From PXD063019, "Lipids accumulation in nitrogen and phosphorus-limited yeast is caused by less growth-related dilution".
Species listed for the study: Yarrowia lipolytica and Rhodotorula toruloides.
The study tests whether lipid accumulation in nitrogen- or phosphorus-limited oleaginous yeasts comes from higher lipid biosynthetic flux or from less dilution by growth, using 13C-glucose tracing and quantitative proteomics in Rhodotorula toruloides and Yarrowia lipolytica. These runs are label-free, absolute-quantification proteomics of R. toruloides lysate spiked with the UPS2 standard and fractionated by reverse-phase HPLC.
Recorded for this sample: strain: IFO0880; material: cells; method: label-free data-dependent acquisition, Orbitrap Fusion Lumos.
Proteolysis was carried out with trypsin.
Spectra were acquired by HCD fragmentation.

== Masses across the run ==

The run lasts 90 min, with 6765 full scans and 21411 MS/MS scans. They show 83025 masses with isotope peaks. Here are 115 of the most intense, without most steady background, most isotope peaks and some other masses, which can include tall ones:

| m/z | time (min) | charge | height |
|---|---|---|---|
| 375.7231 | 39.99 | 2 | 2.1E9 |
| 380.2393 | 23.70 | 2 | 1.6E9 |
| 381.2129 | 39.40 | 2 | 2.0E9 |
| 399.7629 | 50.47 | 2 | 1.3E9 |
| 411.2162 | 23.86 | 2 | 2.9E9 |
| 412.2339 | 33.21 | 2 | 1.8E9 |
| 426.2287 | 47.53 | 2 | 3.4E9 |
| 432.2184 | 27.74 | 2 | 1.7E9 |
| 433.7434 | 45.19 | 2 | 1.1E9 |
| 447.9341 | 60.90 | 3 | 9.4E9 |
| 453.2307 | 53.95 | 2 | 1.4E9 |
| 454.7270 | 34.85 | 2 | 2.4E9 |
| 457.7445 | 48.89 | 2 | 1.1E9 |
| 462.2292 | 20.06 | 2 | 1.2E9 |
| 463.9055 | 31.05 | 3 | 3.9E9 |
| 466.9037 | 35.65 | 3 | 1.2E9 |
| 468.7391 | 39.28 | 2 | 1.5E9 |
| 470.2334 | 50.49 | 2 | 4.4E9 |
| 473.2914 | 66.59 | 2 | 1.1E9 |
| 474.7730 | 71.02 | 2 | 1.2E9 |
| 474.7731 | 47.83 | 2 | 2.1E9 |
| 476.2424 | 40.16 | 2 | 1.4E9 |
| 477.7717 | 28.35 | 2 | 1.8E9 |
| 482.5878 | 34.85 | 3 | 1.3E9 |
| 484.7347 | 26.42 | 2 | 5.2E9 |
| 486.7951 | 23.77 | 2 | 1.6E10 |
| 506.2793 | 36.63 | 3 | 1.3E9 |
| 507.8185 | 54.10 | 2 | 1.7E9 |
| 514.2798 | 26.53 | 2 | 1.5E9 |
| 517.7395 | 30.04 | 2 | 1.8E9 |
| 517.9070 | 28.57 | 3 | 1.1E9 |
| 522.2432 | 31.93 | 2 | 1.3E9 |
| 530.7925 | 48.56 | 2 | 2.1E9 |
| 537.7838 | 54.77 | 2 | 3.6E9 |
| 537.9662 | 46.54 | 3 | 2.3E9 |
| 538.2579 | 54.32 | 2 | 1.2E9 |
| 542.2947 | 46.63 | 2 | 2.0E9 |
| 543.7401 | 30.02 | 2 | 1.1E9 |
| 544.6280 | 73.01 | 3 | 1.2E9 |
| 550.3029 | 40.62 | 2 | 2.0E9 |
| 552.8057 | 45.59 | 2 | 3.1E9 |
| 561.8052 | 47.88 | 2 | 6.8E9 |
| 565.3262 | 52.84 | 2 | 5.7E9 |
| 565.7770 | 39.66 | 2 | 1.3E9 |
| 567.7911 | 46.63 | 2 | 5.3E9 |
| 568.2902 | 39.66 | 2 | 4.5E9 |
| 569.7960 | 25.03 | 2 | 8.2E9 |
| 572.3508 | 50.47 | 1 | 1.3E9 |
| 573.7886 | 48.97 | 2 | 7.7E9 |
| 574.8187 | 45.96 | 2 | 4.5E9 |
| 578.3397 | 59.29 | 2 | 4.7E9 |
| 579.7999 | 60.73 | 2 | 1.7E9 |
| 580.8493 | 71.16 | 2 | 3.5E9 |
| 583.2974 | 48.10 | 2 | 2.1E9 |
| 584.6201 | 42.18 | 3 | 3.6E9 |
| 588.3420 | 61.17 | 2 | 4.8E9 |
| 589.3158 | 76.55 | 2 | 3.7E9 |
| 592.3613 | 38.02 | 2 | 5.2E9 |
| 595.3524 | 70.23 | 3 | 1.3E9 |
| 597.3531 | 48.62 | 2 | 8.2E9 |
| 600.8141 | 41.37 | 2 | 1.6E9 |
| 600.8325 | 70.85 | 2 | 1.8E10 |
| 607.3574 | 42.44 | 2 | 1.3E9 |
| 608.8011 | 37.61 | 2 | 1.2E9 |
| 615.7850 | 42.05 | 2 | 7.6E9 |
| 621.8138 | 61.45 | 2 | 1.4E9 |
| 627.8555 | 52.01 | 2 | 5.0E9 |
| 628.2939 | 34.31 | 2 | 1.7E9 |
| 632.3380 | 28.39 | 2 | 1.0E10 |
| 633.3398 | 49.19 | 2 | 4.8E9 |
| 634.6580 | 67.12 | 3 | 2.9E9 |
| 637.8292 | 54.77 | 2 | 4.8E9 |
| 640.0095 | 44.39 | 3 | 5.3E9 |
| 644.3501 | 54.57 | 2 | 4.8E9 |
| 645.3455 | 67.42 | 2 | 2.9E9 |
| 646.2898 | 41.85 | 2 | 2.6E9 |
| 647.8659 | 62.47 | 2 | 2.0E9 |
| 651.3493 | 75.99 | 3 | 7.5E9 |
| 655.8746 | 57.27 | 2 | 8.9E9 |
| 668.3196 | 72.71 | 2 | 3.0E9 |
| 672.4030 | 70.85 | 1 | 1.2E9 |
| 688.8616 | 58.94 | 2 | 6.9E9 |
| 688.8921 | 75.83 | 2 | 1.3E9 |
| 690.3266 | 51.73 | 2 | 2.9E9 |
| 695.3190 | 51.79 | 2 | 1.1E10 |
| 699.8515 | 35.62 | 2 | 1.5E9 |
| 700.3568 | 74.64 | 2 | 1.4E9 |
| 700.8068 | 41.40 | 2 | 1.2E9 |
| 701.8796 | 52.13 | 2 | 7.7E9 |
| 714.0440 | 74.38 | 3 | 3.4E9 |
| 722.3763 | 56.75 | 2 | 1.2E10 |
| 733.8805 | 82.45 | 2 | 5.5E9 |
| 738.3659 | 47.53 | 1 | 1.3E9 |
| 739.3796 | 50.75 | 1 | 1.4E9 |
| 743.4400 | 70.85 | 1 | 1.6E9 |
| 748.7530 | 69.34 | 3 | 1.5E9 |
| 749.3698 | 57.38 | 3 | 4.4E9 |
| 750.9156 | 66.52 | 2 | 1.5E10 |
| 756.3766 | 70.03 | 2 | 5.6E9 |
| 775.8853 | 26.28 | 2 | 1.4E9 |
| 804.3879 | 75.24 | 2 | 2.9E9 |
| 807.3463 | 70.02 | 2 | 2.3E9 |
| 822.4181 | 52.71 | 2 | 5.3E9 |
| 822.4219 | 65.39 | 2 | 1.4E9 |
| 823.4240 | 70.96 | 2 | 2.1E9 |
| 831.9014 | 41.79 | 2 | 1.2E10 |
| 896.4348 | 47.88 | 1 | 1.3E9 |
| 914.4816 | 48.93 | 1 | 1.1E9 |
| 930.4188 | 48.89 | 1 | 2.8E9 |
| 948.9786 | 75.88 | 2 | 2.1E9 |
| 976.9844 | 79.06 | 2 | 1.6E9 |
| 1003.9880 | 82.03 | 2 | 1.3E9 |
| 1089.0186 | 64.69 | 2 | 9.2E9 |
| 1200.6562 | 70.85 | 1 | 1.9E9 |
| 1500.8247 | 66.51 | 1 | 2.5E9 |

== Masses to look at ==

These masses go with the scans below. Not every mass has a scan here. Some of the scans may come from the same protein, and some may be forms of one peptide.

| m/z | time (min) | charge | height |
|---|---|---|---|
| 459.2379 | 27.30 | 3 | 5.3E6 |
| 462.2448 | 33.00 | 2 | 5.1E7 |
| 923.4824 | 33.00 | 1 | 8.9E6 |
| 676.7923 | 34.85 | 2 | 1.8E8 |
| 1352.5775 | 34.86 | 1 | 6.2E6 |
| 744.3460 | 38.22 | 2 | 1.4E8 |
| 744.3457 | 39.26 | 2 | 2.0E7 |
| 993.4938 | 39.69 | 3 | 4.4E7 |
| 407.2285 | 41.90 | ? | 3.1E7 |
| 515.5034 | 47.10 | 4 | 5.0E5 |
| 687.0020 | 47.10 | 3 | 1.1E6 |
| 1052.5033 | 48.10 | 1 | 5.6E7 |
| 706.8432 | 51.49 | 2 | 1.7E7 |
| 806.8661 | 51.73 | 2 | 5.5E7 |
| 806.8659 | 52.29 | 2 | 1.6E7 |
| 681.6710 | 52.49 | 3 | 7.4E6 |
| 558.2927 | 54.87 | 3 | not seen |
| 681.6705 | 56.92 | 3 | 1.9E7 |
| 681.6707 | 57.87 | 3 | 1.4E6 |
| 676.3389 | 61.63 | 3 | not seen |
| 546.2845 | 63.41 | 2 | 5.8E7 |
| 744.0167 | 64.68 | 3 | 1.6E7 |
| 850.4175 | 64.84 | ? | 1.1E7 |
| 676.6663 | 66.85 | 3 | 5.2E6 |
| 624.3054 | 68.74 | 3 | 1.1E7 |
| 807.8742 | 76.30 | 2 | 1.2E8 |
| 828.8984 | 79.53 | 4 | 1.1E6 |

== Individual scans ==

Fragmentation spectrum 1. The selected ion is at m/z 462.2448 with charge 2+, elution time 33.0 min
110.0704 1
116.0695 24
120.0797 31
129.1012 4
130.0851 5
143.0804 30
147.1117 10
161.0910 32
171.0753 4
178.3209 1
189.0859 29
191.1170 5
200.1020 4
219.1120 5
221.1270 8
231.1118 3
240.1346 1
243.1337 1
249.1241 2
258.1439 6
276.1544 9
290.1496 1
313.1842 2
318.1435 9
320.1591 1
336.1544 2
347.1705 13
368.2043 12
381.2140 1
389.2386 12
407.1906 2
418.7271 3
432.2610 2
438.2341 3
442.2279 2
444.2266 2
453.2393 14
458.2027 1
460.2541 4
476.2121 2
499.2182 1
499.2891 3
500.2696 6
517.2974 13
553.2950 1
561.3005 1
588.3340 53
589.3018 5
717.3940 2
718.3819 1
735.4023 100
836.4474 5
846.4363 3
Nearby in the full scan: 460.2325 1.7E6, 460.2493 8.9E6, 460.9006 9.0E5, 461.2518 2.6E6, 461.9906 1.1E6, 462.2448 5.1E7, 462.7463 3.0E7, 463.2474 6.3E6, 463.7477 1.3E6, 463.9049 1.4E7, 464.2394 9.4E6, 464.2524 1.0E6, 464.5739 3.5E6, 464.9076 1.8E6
Ion assignments: 120.0797 immonium F, 129.1012 y1-H2O, 130.0851 y1-NH3, 147.1117 y1, 161.0910 a2, 171.0753 b2-H2O, 189.0859 b2, 191.1170 int(FA-CO), 200.1020 int(AQ), 219.1120 int(FA), 221.1270 int(TF-CO), 231.1118 int(TF-H2O), 243.1337 int(IE), 249.1241 int(TF), 258.1439 y2-H2O, 276.1544 y2, 313.1842 int(AQI), 318.1435 b3-H2O, 320.1591 int(TFA), 336.1544 b3, 347.1705 int(FAQ), 368.2043 y6 2+, 389.2386 y3, 407.1906 b4, 418.7271 y7 2+, 442.2279 int(AQIE), 453.2393 parent-H2O 2+, 460.2541 int(FAQI), 499.2891 y4-H2O, 500.2696 y4-NH3, 517.2974 y4, 588.3340 y5, 717.3940 y6-H2O, 718.3819 y6-NH3, 735.4023 y6, 836.4474 y7
Sequences that fit: {"STFAQIEK": "99%"}

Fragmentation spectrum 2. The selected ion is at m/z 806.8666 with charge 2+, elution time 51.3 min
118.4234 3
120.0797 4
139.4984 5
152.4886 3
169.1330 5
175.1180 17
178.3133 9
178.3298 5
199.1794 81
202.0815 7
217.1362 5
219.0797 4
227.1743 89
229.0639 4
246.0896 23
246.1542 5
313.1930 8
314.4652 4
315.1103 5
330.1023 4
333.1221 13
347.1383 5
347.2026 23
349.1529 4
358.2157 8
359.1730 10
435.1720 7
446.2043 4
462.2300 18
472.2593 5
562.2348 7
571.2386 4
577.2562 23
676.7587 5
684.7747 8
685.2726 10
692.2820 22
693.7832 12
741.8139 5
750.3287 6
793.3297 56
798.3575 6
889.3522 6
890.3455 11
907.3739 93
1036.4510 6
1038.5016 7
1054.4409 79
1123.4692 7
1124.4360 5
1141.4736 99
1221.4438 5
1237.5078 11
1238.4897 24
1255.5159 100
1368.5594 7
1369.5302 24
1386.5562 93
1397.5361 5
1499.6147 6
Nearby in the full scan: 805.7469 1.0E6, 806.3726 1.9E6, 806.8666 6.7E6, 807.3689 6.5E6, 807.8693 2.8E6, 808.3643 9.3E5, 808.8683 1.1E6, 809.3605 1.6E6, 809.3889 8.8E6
Ion assignments: 120.0797 immonium F, 175.1180 y1, 199.1794 a2, 202.0815 int(NS), 227.1743 b2, 246.0896 int(MN), 246.1542 y2, 315.1103 int(MNS-H2O), 333.1221 int(MNS), 347.2026 y3, 358.2157 b3, 359.1730 int(LMN), 446.2043 int(LMNS), 462.2300 y4, 472.2593 b4, 562.2348 y10-H2O 2+, 571.2386 y10 2+, 577.2562 y5, 684.7747 y12-H2O 2+, 685.2726 y12-NH3 2+, 692.2820 y6, 693.7832 y12 2+, 741.8139 y13-NH3 2+, 750.3287 y13 2+, 793.3297 y7, 798.3575 parent-NH3 2+, 890.3455 y8-NH3, 907.3739 y8, 1054.4409 y9, 1123.4692 y10-H2O, 1124.4360 y10-NH3, 1141.4736 y10, 1237.5078 y11-H2O, 1238.4897 y11-NH3, 1255.5159 y11, 1369.5302 y12-NH3, 1386.5562 y12
Sequences that fit: {"ILMNSFNTDDDTAR": "99%"}

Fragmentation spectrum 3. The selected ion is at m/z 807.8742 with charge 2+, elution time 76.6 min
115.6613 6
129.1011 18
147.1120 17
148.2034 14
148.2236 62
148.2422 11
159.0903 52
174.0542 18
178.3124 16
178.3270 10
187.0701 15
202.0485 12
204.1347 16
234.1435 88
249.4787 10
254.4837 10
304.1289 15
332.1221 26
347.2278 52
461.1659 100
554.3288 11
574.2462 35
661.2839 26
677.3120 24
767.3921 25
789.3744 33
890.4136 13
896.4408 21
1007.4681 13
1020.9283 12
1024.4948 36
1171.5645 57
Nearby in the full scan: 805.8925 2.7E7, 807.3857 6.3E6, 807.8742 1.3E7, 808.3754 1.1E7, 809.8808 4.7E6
Ion assignments: 129.1011 y1-H2O, 147.1120 y1, 159.0903 immonium W, 187.0701 b2, 204.1347 y2, 767.3921 y7, 896.4408 y8, 1007.4681 y9-NH3, 1024.4948 y9, 1171.5645 y10
Sequences that fit: {"GEAWFQEFSTEVGK": "99%"}

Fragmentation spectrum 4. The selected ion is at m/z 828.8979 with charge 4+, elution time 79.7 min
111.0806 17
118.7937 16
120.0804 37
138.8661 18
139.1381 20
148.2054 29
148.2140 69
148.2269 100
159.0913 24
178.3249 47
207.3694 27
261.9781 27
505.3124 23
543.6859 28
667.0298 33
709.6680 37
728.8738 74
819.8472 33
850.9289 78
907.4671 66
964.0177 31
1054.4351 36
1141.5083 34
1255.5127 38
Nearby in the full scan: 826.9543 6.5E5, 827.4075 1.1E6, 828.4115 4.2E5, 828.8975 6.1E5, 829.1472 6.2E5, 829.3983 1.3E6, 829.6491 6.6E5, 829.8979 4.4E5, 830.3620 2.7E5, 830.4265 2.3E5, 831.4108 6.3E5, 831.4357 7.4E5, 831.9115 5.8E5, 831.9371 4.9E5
Ion assignments: 120.0804 immonium F, 728.8738 b13 2+, 850.9289 b15 2+, 907.4671 b16 2+, 964.0177 b17 2+, 1054.4351 y9, 1255.5127 y11
Sequences that fit: {"QIEHLNSAHNVNVPFILMNSFNTDDDTAR": "60%"}

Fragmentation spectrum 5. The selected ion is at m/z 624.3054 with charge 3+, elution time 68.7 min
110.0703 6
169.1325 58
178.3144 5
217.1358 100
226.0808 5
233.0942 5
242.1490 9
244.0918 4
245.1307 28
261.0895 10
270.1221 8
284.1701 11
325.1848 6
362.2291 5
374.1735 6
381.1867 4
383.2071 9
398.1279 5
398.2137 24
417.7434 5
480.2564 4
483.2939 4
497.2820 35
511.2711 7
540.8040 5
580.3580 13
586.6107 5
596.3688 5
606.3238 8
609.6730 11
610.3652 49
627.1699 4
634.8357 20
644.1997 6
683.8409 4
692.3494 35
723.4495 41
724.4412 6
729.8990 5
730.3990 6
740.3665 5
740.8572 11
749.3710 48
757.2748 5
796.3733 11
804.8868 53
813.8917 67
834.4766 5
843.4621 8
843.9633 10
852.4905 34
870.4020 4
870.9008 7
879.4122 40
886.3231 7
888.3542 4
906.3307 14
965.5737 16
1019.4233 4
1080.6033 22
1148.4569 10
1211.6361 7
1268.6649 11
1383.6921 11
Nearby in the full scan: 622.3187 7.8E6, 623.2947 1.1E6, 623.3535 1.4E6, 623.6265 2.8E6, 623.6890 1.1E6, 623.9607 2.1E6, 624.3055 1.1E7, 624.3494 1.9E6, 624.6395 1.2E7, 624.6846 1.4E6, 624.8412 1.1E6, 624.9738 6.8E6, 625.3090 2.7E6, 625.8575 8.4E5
Ion assignments: 110.0703 immonium H, 217.1358 a2, 226.0808 int(EN-H2O), 233.0942 int(ME-CO), 244.0918 int(EN), 245.1307 b2, 261.0895 int(ME), 284.1701 y2, 362.2291 y6 2+, 374.1735 b3, 381.1867 y3-NH3, 398.2137 y3, 417.7434 y7-H2O 2+, 480.2564 y4-NH3, 483.2939 y8 2+, 497.2820 y4, 540.8040 y9 2+, 586.6107 y15 3+, 606.3238 y10 2+, 610.3652 y5, 634.8357 y11 2+, 683.8409 y12-NH3 2+, 692.3494 y12 2+, 723.4495 y6, 740.3665 y13-H2O 2+, 740.8572 y13-NH3 2+, 749.3710 y13 2+, 804.8868 y14-H2O 2+, 813.8917 y14 2+, 834.4766 y7-H2O, 852.4905 y7, 870.4020 y15-H2O 2+, 870.9008 y15-NH3 2+, 879.4122 y15 2+, 906.3307 b8, 965.5737 y8, 1019.4233 b9, 1080.6033 y9, 1148.4569 b10, 1211.6361 y10, 1268.6649 y11, 1383.6921 y12
Sequences that fit: {"IMENDGMDLEIIVNHK": "99%"}

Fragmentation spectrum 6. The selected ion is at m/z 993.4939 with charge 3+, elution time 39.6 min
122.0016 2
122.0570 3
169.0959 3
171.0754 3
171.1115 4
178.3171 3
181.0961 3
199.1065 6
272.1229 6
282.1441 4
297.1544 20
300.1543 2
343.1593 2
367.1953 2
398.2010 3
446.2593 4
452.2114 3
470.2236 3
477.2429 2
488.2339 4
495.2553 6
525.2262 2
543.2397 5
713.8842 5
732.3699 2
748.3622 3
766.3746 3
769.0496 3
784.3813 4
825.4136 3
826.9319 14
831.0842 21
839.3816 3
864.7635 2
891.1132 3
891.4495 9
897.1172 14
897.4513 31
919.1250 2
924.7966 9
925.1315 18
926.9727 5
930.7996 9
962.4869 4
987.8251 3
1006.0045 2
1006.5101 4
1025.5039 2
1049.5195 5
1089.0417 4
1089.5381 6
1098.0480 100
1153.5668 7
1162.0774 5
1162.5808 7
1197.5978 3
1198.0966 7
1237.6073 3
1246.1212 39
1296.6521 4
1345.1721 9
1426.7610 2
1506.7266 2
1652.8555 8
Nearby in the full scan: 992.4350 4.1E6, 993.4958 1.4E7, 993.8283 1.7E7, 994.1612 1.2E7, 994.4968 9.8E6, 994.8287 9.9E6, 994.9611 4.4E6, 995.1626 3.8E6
Ion assignments: 169.0959 int(PA), 171.0754 b2-H2O, 171.1115 int(GL), 181.0961 int(TP-H2O), 199.1065 int(TP), 272.1229 b3-H2O, 282.1441 int(TPT-H2O), 297.1544 int(PAQ), 300.1543 int(TPT), 343.1593 int(PSSA), 367.1953 int(PTPA), 398.2010 int(TPAQ), 446.2593 y4, 470.2236 b5-H2O, 488.2339 b5, 495.2553 int(PTPAQ), 543.2397 int(PSSAAE), 713.8842 y14 2+, 766.3746 b8-H2O, 784.3813 b8, 826.9319 y16 2+, 891.4495 y17 2+, 897.1172 y27 3+, 897.4513 y27 3+ iso1, 926.9727 y18 2+, 930.7996 y28 3+, 962.4869 y19 2+, 987.8251 parent-NH3 3+, 1006.0045 y20 2+, 1006.5101 y20 2+ iso1, 1049.5195 y21 2+, 1089.0417 y22-H2O 2+, 1089.5381 y22-NH3 2+, 1098.0480 y22 2+, 1153.5668 y23-NH3 2+, 1162.0774 y23 2+, 1162.5808 y23 2+ iso1, 1237.6073 y25-NH3 2+, 1246.1212 y25 2+, 1296.6521 y26 2+, 1345.1721 y27 2+, 1426.7610 y14, 1652.8555 y16
Sequences that fit: {"TSTPTPAQPSSAAEPESPTRPATAAQGLEK": "90%"}

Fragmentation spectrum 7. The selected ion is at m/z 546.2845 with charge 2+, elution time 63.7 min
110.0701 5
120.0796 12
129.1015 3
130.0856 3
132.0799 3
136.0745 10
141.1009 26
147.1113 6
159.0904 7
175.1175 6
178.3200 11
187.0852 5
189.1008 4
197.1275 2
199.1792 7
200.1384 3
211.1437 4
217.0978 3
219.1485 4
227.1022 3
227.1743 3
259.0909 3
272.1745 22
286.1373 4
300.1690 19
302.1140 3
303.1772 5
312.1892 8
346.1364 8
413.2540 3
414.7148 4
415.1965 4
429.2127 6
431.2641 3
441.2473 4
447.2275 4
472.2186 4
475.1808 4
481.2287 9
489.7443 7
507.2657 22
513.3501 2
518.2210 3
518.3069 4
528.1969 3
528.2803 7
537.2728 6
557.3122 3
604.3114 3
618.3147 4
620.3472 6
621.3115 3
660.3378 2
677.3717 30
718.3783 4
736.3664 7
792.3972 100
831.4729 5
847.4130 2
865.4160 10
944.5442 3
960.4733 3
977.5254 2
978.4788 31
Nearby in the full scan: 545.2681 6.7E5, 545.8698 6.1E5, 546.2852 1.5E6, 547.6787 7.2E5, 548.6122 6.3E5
Ion assignments: 120.0796 immonium F, 159.0904 immonium W, 175.1175 y1, 272.1745 a2, 286.1373 int(DGL), 300.1690 b2, 302.1140 int(WD), 303.1772 y2, 415.1965 b3, 472.2186 b4, 481.2287 y8-NH3 2+, 489.7443 y8 2+, 507.2657 y4, 537.2728 parent-H2O 2+, 620.3472 y5, 660.3378 y6-NH3, 677.3717 y6, 792.3972 y7, 960.4733 y8-H2O, 978.4788 y8
Sequences that fit: {"IWDGLGFQR": "99%"}

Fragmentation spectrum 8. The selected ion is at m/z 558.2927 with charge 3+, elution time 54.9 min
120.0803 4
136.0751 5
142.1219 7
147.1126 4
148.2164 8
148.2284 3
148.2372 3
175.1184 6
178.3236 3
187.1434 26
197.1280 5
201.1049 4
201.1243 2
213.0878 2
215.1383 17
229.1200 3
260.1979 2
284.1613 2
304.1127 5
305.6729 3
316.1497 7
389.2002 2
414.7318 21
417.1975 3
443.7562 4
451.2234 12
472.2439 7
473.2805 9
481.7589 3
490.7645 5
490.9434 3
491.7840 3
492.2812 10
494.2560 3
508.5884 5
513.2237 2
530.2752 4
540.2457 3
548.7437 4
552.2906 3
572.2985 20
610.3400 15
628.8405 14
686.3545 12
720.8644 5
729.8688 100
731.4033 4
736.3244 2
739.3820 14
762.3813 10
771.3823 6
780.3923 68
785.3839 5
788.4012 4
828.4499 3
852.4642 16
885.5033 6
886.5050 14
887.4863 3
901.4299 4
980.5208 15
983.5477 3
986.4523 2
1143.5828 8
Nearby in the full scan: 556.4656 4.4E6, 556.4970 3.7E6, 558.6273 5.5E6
Ion assignments: 136.0751 immonium Y, 175.1184 y1, 187.1434 a2, 197.1280 b2-H2O, 215.1383 b2, 284.1613 b3-H2O, 304.1127 int(TSD), 305.6729 y5 2+, 316.1497 int(SDL), 389.2002 a4, 417.1975 b4, 473.2805 y4, 481.7589 y8-H2O 2+, 490.7645 y8 2+, 530.2752 b5, 552.2906 parent-H2O 3+, 572.2985 y9 2+, 610.3400 y5, 628.8405 y10 2+, 686.3545 y11 2+, 720.8644 y12-H2O 2+, 729.8688 y12 2+, 739.3820 y6, 771.3823 y13-H2O 2+, 780.3923 y13 2+, 852.4642 y7, 980.5208 y8, 1143.5828 y9
Sequences that fit: {"ITSDLYQLEHGQLR": "99%"}

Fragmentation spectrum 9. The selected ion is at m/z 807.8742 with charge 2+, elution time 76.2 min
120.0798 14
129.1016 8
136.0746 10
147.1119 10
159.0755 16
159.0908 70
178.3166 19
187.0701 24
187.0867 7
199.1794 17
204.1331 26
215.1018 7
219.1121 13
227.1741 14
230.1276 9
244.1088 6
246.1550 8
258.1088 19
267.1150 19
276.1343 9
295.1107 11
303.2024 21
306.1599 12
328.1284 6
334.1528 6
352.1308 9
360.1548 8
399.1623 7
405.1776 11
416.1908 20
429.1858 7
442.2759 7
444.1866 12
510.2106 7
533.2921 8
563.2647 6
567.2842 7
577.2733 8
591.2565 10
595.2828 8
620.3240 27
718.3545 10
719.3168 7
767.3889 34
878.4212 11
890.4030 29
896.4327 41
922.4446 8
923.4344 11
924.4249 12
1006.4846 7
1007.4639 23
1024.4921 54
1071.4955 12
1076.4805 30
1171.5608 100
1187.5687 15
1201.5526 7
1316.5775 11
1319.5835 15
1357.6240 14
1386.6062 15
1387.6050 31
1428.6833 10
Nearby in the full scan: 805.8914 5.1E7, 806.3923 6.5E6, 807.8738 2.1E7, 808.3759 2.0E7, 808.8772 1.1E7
Same precursor as scan 3 and at about the same time. Recurring here: scan 3's b2, y1, y2, y7, y8, y9 and y10.
Ion assignments: 120.0798 immonium F, 129.1016 y1-H2O, 147.1119 y1, 159.0755 a2, 159.0908 immonium W, 187.0701 b2, 204.1331 y2, 258.1088 b3, 276.1343 int(FQ), 303.2024 y3, 306.1599 int(WF-CO), 334.1528 int(WF), 405.1776 int(FQE), 416.1908 a4, 444.1866 b4, 533.2921 y5, 577.2733 y10-H2O 2+, 591.2565 b5, 620.3240 y6, 719.3168 b6, 767.3889 y7, 878.4212 y8-H2O, 896.4327 y8, 1006.4846 y9-H2O, 1007.4639 y9-NH3, 1024.4921 y9, 1171.5608 y10, 1357.6240 y11, 1428.6833 y12
Sequences that fit: {"GEAWFQEFSTEVGK": "99%"}

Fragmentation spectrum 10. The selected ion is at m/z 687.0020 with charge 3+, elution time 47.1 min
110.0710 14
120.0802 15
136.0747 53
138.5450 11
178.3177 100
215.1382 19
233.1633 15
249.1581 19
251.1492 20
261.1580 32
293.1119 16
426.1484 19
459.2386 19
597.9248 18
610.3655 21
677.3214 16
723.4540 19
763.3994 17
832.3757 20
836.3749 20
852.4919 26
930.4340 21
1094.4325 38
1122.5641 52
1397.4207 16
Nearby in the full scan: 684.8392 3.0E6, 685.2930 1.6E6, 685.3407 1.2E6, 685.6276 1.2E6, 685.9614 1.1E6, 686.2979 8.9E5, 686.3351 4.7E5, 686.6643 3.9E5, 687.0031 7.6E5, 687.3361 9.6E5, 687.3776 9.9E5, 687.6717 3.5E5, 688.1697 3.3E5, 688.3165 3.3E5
Relative to scan 5, this peptide measures about 188.09 Da heavier. The peaks in common include scan 5's y5, y6 and y7. Moved by the same mass: that scan's b8 to 1094.4325 (b9 here).
Ion assignments: 110.0710 immonium H, 610.3655 y5, 723.4540 y6, 832.3757 b7, 852.4919 y7, 1094.4325 b9
Sequences that fit: {"RIM[Oxidation]ENDGM[Oxidation]DLEIIVNHK": "90%"}

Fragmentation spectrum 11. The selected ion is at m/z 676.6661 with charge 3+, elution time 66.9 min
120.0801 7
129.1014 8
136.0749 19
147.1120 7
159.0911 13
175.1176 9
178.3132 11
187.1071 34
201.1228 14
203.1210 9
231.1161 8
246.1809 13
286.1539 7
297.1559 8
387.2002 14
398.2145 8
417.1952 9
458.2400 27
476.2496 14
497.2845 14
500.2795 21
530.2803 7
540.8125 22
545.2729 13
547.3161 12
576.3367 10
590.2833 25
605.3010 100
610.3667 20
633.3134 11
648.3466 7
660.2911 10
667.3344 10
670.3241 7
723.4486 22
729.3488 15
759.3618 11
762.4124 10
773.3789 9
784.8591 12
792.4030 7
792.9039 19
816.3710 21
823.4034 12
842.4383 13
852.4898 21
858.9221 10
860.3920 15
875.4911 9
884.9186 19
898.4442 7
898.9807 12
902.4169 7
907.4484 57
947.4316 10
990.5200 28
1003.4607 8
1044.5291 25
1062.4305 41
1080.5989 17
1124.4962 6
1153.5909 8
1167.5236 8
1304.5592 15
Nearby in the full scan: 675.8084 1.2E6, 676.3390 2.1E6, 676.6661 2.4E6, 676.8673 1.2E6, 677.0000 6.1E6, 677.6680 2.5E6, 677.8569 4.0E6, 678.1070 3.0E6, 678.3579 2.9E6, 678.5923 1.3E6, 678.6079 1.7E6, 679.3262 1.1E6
Ion assignments: 129.1014 y1-H2O, 147.1120 y1, 201.1228 b3 2+, 398.2145 y3, 497.2845 y4, 530.2803 b4, 540.8125 y9 2+, 610.3667 y5, 670.3241 parent-H2O 3+, 723.4486 y6, 816.3710 b7, 852.4898 y7, 1062.4305 b9, 1080.5989 y9, 1304.5592 b11
Sequences that fit: {"RIMENDGMDLEIIVNHK with an M+1 precursor": "90%"}

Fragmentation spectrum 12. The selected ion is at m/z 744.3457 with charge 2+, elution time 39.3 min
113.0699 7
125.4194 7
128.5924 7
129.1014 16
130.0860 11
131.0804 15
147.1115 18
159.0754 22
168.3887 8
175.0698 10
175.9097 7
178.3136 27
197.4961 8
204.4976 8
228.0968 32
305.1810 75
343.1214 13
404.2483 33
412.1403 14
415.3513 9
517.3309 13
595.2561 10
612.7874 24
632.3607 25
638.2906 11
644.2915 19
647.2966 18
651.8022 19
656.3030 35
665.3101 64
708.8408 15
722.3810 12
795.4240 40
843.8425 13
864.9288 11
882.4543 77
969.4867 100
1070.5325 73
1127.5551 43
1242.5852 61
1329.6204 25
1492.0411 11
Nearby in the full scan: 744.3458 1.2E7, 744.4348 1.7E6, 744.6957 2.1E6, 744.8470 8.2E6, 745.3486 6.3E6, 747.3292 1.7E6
Ion assignments: 129.1014 y1-H2O, 130.0860 y1-NH3, 131.0804 a2, 147.1115 y1, 159.0754 b2, 175.0698 int(SS), 228.0968 b3-H2O, 305.1810 y3, 343.1214 b4-H2O, 404.2483 y4, 517.3309 y5, 612.7874 y12-H2O 2+, 632.3607 y6, 656.3030 y13-H2O 2+, 665.3101 y13 2+, 795.4240 y7, 882.4543 y8, 969.4867 y9, 1070.5325 y10, 1127.5551 y11, 1242.5852 y12, 1329.6204 y13
Sequences that fit: {"ASSDGTSSYDIVSAK": "99%"}

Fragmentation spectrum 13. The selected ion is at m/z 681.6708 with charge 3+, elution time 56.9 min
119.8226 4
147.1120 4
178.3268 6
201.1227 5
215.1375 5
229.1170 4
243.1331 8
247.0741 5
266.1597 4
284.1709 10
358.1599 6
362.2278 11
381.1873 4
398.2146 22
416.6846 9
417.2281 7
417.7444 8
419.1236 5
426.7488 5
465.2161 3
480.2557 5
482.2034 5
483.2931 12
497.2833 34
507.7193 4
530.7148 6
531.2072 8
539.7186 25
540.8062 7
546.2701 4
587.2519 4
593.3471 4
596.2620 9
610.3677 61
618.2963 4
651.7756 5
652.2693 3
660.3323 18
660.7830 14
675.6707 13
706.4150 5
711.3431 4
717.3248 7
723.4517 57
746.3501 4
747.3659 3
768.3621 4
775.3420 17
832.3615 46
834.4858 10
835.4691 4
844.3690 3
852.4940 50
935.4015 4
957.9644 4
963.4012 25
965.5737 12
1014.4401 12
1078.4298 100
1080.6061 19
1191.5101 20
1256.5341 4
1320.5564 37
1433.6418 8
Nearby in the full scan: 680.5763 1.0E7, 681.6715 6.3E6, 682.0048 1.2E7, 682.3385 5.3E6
Compared with scan 10, this peptide measures about 15.99 Da lighter. Shared peaks include scan 10's b7, y5, y6 and y7. Moved by the same mass: that scan's b9 to 1078.4298.
Ion assignments: 147.1120 y1, 201.1227 int(DL-CO), 215.1375 int(LE-CO), 229.1170 int(DL), 243.1331 int(LE), 247.0741 int(MD), 266.1597 y2-H2O, 284.1709 y2, 358.1599 int(DLE), 362.2278 y6 2+, 381.1873 y3-NH3, 398.2146 y3, 416.6846 b7 2+, 417.2281 b3, 417.7444 y7-H2O 2+, 419.1236 int(DGMD), 426.7488 y7 2+, 480.2557 y4-NH3, 482.2034 b8 2+, 483.2931 y8 2+, 497.2833 y4, 530.7148 b9-H2O 2+, 531.2072 b9-NH3 2+, 539.7186 b9 2+, 540.8062 y9 2+, 546.2701 b4, 587.2519 b10-H2O 2+, 596.2620 b10 2+, 610.3677 y5, 651.7756 b11-H2O 2+, 652.2693 b11-NH3 2+, 660.7830 b11 2+, 675.6707 parent-H2O 3+, 711.3431 b6-CH4SO, 717.3248 b12 2+, 723.4517 y6, 768.3621 b7-CH4SO, 775.3420 b6, 832.3615 b7, 834.4858 y7-H2O, 835.4691 y7-NH3, 852.4940 y7, 935.4015 a8, 963.4012 b8, 965.5737 y8, 1078.4298 b9, 1080.6061 y9, 1191.5101 b10, 1320.5564 b11, 1433.6418 b12
Sequences that fit: {"RIM[Oxidation]ENDGMDLEIIVNHK": "99%"}

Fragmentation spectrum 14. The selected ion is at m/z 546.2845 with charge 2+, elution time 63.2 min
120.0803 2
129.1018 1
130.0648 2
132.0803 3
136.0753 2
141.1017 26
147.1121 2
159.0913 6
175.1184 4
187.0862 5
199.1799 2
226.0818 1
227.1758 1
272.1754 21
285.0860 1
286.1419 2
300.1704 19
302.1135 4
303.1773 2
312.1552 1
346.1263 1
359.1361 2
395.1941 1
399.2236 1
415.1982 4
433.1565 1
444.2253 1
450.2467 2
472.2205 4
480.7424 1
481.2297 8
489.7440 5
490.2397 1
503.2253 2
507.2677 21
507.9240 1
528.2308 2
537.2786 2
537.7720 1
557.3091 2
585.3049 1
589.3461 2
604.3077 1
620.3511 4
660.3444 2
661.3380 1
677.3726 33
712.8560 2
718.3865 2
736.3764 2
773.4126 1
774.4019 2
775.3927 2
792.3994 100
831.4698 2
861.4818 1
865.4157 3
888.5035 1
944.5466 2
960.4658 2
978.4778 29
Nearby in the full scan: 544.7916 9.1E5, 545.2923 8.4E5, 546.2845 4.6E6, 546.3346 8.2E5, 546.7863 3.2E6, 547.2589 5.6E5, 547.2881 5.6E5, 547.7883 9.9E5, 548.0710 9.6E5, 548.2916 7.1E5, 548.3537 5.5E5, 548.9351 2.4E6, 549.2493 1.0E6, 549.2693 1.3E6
Same precursor as scan 7 and at about the same time. Shared peaks include scan 7's y1, y2, y4, y5, y6, y7, y8 and y8 2+.
Ion assignments: 120.0803 immonium F, 159.0913 immonium W, 175.1184 y1, 272.1754 a2, 286.1419 int(DGL), 300.1704 b2, 302.1135 int(WD), 303.1773 y2, 359.1361 int(WDG), 415.1982 b3, 444.2253 a4, 450.2467 y3, 472.2205 b4, 480.7424 y8-H2O 2+, 481.2297 y8-NH3 2+, 489.7440 y8 2+, 490.2397 y4-NH3, 507.2677 y4, 537.2786 parent-H2O 2+, 537.7720 parent-NH3 2+, 557.3091 a5, 585.3049 b5, 620.3511 y5, 660.3444 y6-NH3, 677.3726 y6, 792.3994 y7, 960.4658 y8-H2O, 978.4778 y8
Sequences that fit: {"IWDGLGFQR": "99%"}

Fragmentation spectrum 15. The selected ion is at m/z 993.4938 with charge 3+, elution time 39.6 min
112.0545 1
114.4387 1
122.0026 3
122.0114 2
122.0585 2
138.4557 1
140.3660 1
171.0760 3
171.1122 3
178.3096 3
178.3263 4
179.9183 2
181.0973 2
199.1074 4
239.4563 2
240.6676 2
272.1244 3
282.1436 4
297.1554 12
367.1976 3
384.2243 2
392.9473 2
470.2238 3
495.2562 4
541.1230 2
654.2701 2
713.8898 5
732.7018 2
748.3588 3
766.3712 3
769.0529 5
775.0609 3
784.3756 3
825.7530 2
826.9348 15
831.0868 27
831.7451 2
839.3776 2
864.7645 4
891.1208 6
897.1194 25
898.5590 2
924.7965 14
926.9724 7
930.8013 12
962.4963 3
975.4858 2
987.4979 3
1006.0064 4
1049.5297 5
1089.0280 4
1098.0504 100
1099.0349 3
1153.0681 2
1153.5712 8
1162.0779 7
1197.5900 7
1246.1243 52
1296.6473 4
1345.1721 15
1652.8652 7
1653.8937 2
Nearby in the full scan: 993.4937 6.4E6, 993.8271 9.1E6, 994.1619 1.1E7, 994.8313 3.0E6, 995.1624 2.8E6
Same precursor as scan 6 and at about the same time. Recurring here: scan 6's y21 2+, y22 2+, y23 2+, y25 2+, y26 2+, y27 2+, y27 3+ and y28 3+.
Ion assignments: 171.0760 b2-H2O, 171.1122 int(GL), 181.0973 int(TP-H2O), 199.1074 int(TP), 272.1244 b3-H2O, 297.1554 int(PAQ), 367.1976 int(PTPA), 470.2238 b5-H2O, 495.2562 int(PTPAQ), 713.8898 y14 2+, 766.3712 b8-H2O, 784.3756 b8, 826.9348 y16 2+, 897.1194 y27 3+, 926.9724 y18 2+, 930.8013 y28 3+, 962.4963 y19 2+, 987.4979 parent-H2O 3+, 1006.0064 y20 2+, 1049.5297 y21 2+, 1098.0504 y22 2+, 1153.0681 y23-H2O 2+, 1153.5712 y23-NH3 2+, 1162.0779 y23 2+, 1246.1243 y25 2+, 1296.6473 y26 2+, 1345.1721 y27 2+, 1652.8652 y16
Sequences that fit: {"TSTPTPAQPSSAAEPESPTRPATAAQGLEK": "90%"}

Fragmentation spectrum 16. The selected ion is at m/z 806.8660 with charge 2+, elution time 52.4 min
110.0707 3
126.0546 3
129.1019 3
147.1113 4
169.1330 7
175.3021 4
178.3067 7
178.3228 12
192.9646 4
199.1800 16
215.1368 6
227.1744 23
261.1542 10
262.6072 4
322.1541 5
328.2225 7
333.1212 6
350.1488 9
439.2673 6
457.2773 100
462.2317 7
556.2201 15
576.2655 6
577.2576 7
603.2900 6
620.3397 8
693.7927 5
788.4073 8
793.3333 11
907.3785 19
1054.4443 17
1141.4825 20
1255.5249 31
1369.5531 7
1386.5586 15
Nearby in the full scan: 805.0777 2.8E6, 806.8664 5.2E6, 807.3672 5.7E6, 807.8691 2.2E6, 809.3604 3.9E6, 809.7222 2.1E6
The same precursor as scan 2. Recurring here: scan 2's y5, y7, y8, y9, y10, y11, y12 and y12 2+.
Ion assignments: 199.1800 a2, 227.1744 b2, 333.1212 int(MNS), 462.2317 y4, 577.2576 y5, 693.7927 y12 2+, 793.3333 y7, 907.3785 y8, 1054.4443 y9, 1141.4825 y10, 1255.5249 y11, 1386.5586 y12
Sequences that fit: {"ILMNSFNTDDDTAR": "99%"}

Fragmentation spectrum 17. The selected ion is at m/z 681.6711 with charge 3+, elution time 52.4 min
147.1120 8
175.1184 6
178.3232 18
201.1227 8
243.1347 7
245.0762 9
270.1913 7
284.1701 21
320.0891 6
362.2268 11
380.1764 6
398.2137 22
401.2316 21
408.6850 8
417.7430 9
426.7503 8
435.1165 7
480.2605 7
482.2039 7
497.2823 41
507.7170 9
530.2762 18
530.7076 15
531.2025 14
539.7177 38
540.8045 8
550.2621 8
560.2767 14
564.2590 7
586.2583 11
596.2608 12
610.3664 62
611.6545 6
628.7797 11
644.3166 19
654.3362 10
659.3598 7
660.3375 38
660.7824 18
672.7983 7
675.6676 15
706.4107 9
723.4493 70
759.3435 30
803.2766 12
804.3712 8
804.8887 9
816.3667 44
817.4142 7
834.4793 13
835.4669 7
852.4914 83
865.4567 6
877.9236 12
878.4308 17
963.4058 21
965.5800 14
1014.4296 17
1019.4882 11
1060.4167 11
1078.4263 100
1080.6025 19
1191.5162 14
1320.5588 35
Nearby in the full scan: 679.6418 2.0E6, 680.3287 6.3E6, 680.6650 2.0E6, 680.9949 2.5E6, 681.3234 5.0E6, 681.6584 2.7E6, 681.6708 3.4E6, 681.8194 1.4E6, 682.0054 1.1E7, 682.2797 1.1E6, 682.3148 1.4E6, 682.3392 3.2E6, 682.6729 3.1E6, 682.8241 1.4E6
Same precursor as scan 13, but 5 min earlier. A modification may sit on another residue here, which would move the fragments between the two sites. The peaks in common include that scan's y5, y6, y6 2+, y7, y7 2+, y8, y9 and y9 2+.
Ion assignments: 147.1120 y1, 201.1227 b3 2+, 243.1347 int(LE), 270.1913 b2, 284.1701 y2, 320.0891 int(DGM[Oxidation]), 362.2268 y6 2+, 380.1764 b6 2+, 398.2137 y3, 401.2316 b3, 408.6850 b7 2+, 417.7430 y7-H2O 2+, 426.7503 y7 2+, 435.1165 int(DGM[Oxidation]D), 480.2605 y4-NH3, 482.2039 b8 2+, 497.2823 y4, 530.2762 b4, 530.7076 b9-H2O 2+, 531.2025 b9-NH3 2+, 539.7177 b9 2+, 540.8045 y9 2+, 596.2608 b10 2+, 610.3664 y5, 644.3166 b5, 660.3375 parent-CH4SO 3+, 660.7824 b11 2+, 675.6676 parent-H2O 3+, 723.4493 y6, 759.3435 b6, 816.3667 b7, 834.4793 y7-H2O, 835.4669 y7-NH3, 852.4914 y7, 963.4058 b8, 965.5800 y8, 1014.4296 b9-CH4SO, 1060.4167 b9-H2O, 1078.4263 b9, 1080.6025 y9, 1191.5162 b10, 1320.5588 b11
Sequences that fit: {"RIMENDGM[Oxidation]DLEIIVNHK": "99%"}

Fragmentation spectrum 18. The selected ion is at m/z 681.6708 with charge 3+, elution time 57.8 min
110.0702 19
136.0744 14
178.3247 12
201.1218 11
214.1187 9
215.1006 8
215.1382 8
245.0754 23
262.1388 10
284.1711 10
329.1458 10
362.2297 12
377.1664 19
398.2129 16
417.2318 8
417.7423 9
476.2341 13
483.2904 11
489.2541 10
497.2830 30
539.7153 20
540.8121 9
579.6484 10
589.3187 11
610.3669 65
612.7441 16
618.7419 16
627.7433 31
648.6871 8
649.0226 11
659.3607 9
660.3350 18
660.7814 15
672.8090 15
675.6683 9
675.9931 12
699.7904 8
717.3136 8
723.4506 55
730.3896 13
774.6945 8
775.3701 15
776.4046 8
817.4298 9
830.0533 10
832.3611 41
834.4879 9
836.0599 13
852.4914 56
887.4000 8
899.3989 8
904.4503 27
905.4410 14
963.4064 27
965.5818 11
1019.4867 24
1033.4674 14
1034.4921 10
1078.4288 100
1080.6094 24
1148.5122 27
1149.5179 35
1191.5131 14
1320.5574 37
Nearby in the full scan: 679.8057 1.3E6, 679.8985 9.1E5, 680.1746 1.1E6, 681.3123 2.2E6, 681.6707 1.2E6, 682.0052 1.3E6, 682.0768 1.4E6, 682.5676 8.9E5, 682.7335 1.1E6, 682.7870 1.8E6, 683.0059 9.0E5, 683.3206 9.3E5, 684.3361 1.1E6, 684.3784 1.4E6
Same precursor as scan 13. Shared peaks include scan 13's y5, y6, y6 2+, y7, y8, y8 2+, y9 and y9 2+.
Ion assignments: 110.0702 immonium H, 214.1187 int(VN), 284.1711 y2, 362.2297 y6 2+, 398.2129 y3, 417.2318 b3, 417.7423 y7-H2O 2+, 483.2904 y8 2+, 497.2830 y4, 539.7153 b9 2+, 540.8121 y9 2+, 610.3669 y5, 660.3350 parent-CH4SO 3+, 660.7814 b11 2+, 675.6683 parent-H2O 3+, 675.9931 parent-NH3 3+, 717.3136 b12 2+, 723.4506 y6, 832.3611 b7, 834.4879 y7-H2O, 852.4914 y7, 887.4000 y15 2+, 899.3989 b8-CH4SO, 963.4064 b8, 965.5818 y8, 1078.4288 b9, 1080.6094 y9, 1191.5131 b10, 1320.5574 b11
Sequences that fit: {"RIM[Oxidation]ENDGMDLEIIVNHK": "99%"}

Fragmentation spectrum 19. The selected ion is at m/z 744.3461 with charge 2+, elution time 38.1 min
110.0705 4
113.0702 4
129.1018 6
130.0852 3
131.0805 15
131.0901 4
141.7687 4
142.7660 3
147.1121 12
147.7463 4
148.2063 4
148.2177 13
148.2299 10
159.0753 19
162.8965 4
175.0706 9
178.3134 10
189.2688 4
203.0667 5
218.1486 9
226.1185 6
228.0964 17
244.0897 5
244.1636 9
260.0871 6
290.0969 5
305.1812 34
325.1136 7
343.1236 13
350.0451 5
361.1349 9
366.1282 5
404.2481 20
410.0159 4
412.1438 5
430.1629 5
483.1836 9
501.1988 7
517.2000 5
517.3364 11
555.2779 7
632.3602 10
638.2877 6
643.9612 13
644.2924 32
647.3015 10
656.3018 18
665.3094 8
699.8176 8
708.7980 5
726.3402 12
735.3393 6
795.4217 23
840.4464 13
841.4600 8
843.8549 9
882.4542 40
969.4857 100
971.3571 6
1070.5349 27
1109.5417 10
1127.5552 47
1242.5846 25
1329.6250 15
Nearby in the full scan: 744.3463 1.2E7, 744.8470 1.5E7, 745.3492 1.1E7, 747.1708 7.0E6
Same precursor as scan 12. Recurring here: that scan's y7, y8, y9, y10, y11, y12, y13 and y13 2+.
Ion assignments: 129.1018 y1-H2O, 130.0852 y1-NH3, 131.0805 a2, 147.1121 y1, 159.0753 b2, 175.0706 int(SS), 203.0667 int(SD), 218.1486 y2, 228.0964 b3-H2O, 260.0871 int(SDG), 290.0969 int(SSD), 305.1812 y3, 343.1236 b4-H2O, 361.1349 b4, 366.1282 int(SYD), 404.2481 y4, 517.3364 y5, 555.2779 y11-H2O 2+, 632.3602 y6, 656.3018 y13-H2O 2+, 665.3094 y13 2+, 699.8176 y14-H2O 2+, 735.3393 parent-H2O 2+, 795.4217 y7, 882.4542 y8, 969.4857 y9, 971.3571 b10, 1070.5349 y10, 1109.5417 y11-H2O, 1127.5552 y11, 1242.5846 y12, 1329.6250 y13
Sequences that fit: {"ASSDGTSSYDIVSAK": "99%"}

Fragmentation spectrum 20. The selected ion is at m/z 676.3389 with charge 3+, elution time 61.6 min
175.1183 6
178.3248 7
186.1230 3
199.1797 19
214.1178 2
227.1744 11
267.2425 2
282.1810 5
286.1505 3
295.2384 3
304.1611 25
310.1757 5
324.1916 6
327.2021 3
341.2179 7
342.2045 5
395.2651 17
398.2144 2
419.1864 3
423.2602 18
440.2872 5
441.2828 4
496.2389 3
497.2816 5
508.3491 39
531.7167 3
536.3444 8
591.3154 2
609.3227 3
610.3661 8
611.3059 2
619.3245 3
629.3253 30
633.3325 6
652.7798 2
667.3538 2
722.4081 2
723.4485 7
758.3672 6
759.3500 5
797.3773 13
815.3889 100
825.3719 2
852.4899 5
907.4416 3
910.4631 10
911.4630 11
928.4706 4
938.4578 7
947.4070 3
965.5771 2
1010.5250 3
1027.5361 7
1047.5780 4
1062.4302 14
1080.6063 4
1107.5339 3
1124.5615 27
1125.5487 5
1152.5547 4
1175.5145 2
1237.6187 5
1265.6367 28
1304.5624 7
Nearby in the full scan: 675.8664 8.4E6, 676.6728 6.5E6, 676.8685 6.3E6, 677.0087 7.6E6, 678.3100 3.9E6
Compared with scan 13, the neutral mass is about 16.00 Da lighter. Shared peaks include scan 13's y3, y4, y5, y6, y7, y8 and y9. Shifted by that mass, divided by the ion's charge: scan 13's b6 to 759.3500, b8 to 947.4070, b9 to 1062.4302, b9 2+ to 531.7167, b10 to 1175.5145.
Ion assignments: 327.2021 int(IVN), 398.2144 y3, 440.2872 int(IIVN), 497.2816 y4, 531.7167 b9 2+, 610.3661 y5, 652.7798 b11 2+, 723.4485 y6, 759.3500 b6, 815.3889 b14 2+, 852.4899 y7, 947.4070 b8, 965.5771 y8, 1062.4302 b9, 1080.6063 y9, 1175.5145 b10, 1304.5624 b11
Sequences that fit: {"RIMENDGMDLEIIVNHK": "99%"}

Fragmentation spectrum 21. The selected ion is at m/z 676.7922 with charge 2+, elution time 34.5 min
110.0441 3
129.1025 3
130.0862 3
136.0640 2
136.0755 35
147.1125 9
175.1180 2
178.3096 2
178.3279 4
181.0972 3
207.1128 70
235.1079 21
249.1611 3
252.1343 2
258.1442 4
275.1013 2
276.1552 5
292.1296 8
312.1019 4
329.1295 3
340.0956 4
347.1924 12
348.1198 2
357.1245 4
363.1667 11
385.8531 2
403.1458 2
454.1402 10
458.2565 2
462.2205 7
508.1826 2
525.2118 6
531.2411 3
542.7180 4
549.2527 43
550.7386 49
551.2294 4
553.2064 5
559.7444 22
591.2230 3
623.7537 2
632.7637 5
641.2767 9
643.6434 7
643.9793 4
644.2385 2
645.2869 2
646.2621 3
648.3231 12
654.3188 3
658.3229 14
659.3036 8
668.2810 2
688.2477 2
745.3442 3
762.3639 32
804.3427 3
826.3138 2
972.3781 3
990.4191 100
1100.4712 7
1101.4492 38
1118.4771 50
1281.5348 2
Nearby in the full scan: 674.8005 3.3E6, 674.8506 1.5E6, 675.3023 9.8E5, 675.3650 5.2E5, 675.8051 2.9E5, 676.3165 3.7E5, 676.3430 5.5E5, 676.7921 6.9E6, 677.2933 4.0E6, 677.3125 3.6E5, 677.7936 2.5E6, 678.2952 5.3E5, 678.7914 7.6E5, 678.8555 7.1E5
Ion assignments: 129.1025 y1-H2O, 130.0862 y1-NH3, 136.0755 immonium Y, 147.1125 y1, 207.1128 a2, 235.1079 b2, 258.1442 y2-H2O, 276.1552 y2, 292.1296 int(YQ), 329.1295 int(QC[Nethylmaleimide]-CO), 347.1924 y3, 357.1245 int(QC[Nethylmaleimide]), 363.1667 b3, 403.1458 int(SDAE), 462.2205 y4, 531.2411 y5-H2O, 549.2527 y5, 550.7386 y9-H2O 2+, 551.2294 y9-NH3 2+, 559.7444 y9 2+, 591.2230 b4, 632.7637 y10-NH3 2+, 641.2767 y10 2+, 648.3231 y6, 668.2810 parent-NH3 2+, 688.2477 b5-NH3, 745.3442 y7-NH3, 762.3639 y7, 804.3427 b6, 990.4191 y8, 1100.4712 y9-H2O, 1101.4492 y9-NH3, 1118.4771 y9, 1281.5348 y10
Sequences that fit: {"AYQC[Nethylmaleimide]NVSDAEK": "99%"}

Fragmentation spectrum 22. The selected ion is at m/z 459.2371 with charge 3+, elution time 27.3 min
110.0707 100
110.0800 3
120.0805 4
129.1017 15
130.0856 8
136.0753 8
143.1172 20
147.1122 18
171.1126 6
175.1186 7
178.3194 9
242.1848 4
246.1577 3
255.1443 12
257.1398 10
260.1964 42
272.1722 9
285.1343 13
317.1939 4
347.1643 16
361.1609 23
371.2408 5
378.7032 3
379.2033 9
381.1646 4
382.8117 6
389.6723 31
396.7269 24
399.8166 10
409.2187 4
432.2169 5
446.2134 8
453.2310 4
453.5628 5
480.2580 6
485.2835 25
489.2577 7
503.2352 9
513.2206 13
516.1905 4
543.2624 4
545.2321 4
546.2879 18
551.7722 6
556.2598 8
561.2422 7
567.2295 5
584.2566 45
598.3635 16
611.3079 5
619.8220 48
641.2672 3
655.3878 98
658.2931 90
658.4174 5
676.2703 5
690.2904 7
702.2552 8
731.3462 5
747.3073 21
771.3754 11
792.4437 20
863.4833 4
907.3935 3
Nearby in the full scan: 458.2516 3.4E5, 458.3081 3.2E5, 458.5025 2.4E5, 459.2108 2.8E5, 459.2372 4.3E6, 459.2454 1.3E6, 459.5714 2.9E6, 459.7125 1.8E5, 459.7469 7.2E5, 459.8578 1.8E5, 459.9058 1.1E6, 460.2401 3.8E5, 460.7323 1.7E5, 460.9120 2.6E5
Ion assignments: 110.0707 immonium H, 120.0805 immonium F, 143.1172 int(GI-CO), 171.1126 int(GI), 175.1186 y1, 255.1443 y2-NH3, 257.1398 a2, 272.1722 y2, 285.1343 b2, 361.1609 b6 2+, 371.2408 y3, 381.1646 b3-H2O, 389.6723 b7 2+, 396.7269 y7 2+, 446.2134 b8 2+, 453.2310 parent-H2O 3+, 453.5628 parent-NH3 3+, 485.2835 y4, 503.2352 b9 2+, 513.2206 b4, 546.2879 y10 2+, 556.2598 a5, 567.2295 b5-NH3, 584.2566 b5, 598.3635 y5, 611.3079 y11-NH3 2+, 619.8220 y11 2+, 655.3878 y6, 792.4437 y7, 863.4833 y8
Sequences that fit: {"HFNNAHGINVPR": "99%"}

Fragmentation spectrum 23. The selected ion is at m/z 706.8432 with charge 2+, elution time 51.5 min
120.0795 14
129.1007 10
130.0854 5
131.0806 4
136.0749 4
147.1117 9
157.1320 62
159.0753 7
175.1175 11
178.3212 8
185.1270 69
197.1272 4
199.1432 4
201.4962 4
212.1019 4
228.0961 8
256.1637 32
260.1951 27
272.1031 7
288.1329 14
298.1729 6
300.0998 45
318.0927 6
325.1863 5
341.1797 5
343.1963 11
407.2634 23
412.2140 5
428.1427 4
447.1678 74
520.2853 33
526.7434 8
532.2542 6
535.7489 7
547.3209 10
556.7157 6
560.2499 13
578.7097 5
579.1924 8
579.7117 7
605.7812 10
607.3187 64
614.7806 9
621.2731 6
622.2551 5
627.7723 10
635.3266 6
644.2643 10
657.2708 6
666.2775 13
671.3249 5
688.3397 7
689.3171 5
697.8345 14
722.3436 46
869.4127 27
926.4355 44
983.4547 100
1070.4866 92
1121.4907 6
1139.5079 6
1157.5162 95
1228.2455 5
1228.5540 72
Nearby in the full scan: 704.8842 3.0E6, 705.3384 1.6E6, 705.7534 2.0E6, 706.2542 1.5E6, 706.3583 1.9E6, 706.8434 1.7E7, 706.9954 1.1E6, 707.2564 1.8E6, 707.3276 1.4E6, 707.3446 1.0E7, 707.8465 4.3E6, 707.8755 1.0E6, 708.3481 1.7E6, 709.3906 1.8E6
Ion assignments: 120.0795 immonium F, 131.0806 int(AS-CO), 157.1320 a2, 159.0753 int(AS), 175.1175 y1, 185.1270 b2, 256.1637 b3, 325.1863 b4-H2O, 343.1963 b4, 412.2140 b5-H2O, 520.2853 y4, 526.7434 y10-H2O 2+, 535.7489 y10 2+, 605.7812 y12-H2O 2+, 607.3187 y5, 614.7806 y12 2+, 671.3249 y13 2+, 697.8345 parent-H2O 2+, 722.3436 y6, 869.4127 y7, 926.4355 y8, 983.4547 y9, 1070.4866 y10, 1139.5079 y11-H2O, 1157.5162 y11, 1228.5540 y12
Sequences that fit: {"ALASSGGFDSPTFR": "99%"}

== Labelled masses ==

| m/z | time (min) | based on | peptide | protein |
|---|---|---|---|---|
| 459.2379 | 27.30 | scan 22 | HFNNAHGINVPR | UTP--glucose-1-phosphate uridylyltransferase (A0A0K3CVX1) |
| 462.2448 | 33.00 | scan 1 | STFAQIEK | BY PROTMAP: gi|647402115|emb|CDR48423.1| RHTO0S17e03268g1_1 [Rhodosporidium toruloides] (A0A0K3CT05) |
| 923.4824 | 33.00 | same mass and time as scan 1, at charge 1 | STFAQIEK | BY PROTMAP: gi|647402115|emb|CDR48423.1| RHTO0S17e03268g1_1 [Rhodosporidium toruloides] (A0A0K3CT05) |
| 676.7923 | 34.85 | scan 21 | AYQC[Nethylmaleimide]NVSDAEK | BY PROTMAP: gi|647402115|emb|CDR48423.1| RHTO0S17e03268g1_1 [Rhodosporidium toruloides] (A0A0K3CT05) |
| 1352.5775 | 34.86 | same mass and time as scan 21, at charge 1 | AYQC[Nethylmaleimide]NVSDAEK | BY PROTMAP: gi|647402115|emb|CDR48423.1| RHTO0S17e03268g1_1 [Rhodosporidium toruloides] (A0A0K3CT05) |
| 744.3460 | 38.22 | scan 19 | ASSDGTSSYDIVSAK | UTP--glucose-1-phosphate uridylyltransferase (A0A0K3CVX1) |
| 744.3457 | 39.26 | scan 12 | ASSDGTSSYDIVSAK | UTP--glucose-1-phosphate uridylyltransferase (A0A0K3CVX1) |
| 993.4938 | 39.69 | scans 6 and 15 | TSTPTPAQPSSAAEPESPTRPATAAQGLEK | UTP--glucose-1-phosphate uridylyltransferase (A0A0K3CVX1) |
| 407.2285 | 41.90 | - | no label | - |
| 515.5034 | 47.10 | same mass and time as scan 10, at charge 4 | RIM[Oxidation]ENDGM[Oxidation]DLEIIVNHK | UTP--glucose-1-phosphate uridylyltransferase (A0A0K3CVX1) |
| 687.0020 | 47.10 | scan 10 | RIM[Oxidation]ENDGM[Oxidation]DLEIIVNHK | UTP--glucose-1-phosphate uridylyltransferase (A0A0K3CVX1) |
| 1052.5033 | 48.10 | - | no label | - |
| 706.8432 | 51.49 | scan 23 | ALASSGGFDSPTFR | UTP--glucose-1-phosphate uridylyltransferase (A0A0K3CVX1) |
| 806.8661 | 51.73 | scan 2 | ILMNSFNTDDDTAR | UTP--glucose-1-phosphate uridylyltransferase (A0A0K3CVX1) |
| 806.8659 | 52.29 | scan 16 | ILMNSFNTDDDTAR | UTP--glucose-1-phosphate uridylyltransferase (A0A0K3CVX1) |
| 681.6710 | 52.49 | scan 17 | RIMENDGM[Oxidation]DLEIIVNHK | UTP--glucose-1-phosphate uridylyltransferase (A0A0K3CVX1) |
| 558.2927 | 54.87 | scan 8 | ITSDLYQLEHGQLR | UTP--glucose-1-phosphate uridylyltransferase (A0A0K3CVX1) |
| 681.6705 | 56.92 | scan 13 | RIM[Oxidation]ENDGMDLEIIVNHK | UTP--glucose-1-phosphate uridylyltransferase (A0A0K3CVX1) |
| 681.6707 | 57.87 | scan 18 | RIM[Oxidation]ENDGMDLEIIVNHK | UTP--glucose-1-phosphate uridylyltransferase (A0A0K3CVX1) |
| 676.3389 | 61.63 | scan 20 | RIMENDGMDLEIIVNHK | UTP--glucose-1-phosphate uridylyltransferase (A0A0K3CVX1) |
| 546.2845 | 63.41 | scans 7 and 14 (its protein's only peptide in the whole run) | IWDGLGFQR | FGENESH: predicted gene_9.358 protein (A0A0K3CPN4) (rests on one peptide) |
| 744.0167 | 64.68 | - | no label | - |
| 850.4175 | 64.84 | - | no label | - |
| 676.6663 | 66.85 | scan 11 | RIMENDGMDLEIIVNHK with an M+1 precursor | UTP--glucose-1-phosphate uridylyltransferase (A0A0K3CVX1) |
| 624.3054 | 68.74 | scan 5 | IMENDGMDLEIIVNHK | UTP--glucose-1-phosphate uridylyltransferase (A0A0K3CVX1) |
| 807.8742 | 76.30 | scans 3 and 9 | GEAWFQEFSTEVGK | UTP--glucose-1-phosphate uridylyltransferase (A0A0K3CVX1) |
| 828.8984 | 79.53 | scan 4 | QIEHLNSAHNVNVPFILMNSFNTDDDTAR (uncertain) | UTP--glucose-1-phosphate uridylyltransferase (A0A0K3CVX1), if the peptide is right |

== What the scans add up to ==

- Scans 1 and 21: 2 peptides of BY PROTMAP: gi|647402115|emb|CDR48423.1| RHTO0S17e03268g1_1 [Rhodosporidium toruloides] (FGENESH: predicted gene_13.17, A0A0K3CT05). These scans cover residues 85-95 and 98-105 of its 277 residues.
- Scans 2, 3, 5, 6, 8, 9, 10, 11, 12, 13, 15, 16, 17, 18, 19, 20, 22 and 23: 9 peptides of UTP--glucose-1-phosphate uridylyltransferase (FGENESH: predicted gene_17.195, A0A0K3CVX1). These scans cover residues 155-168, 329-345, 366-377, 392-405, 554-583, 771-784, 859-872 and 1005-1019 of its 1046 residues. Scan 4 may belong here too.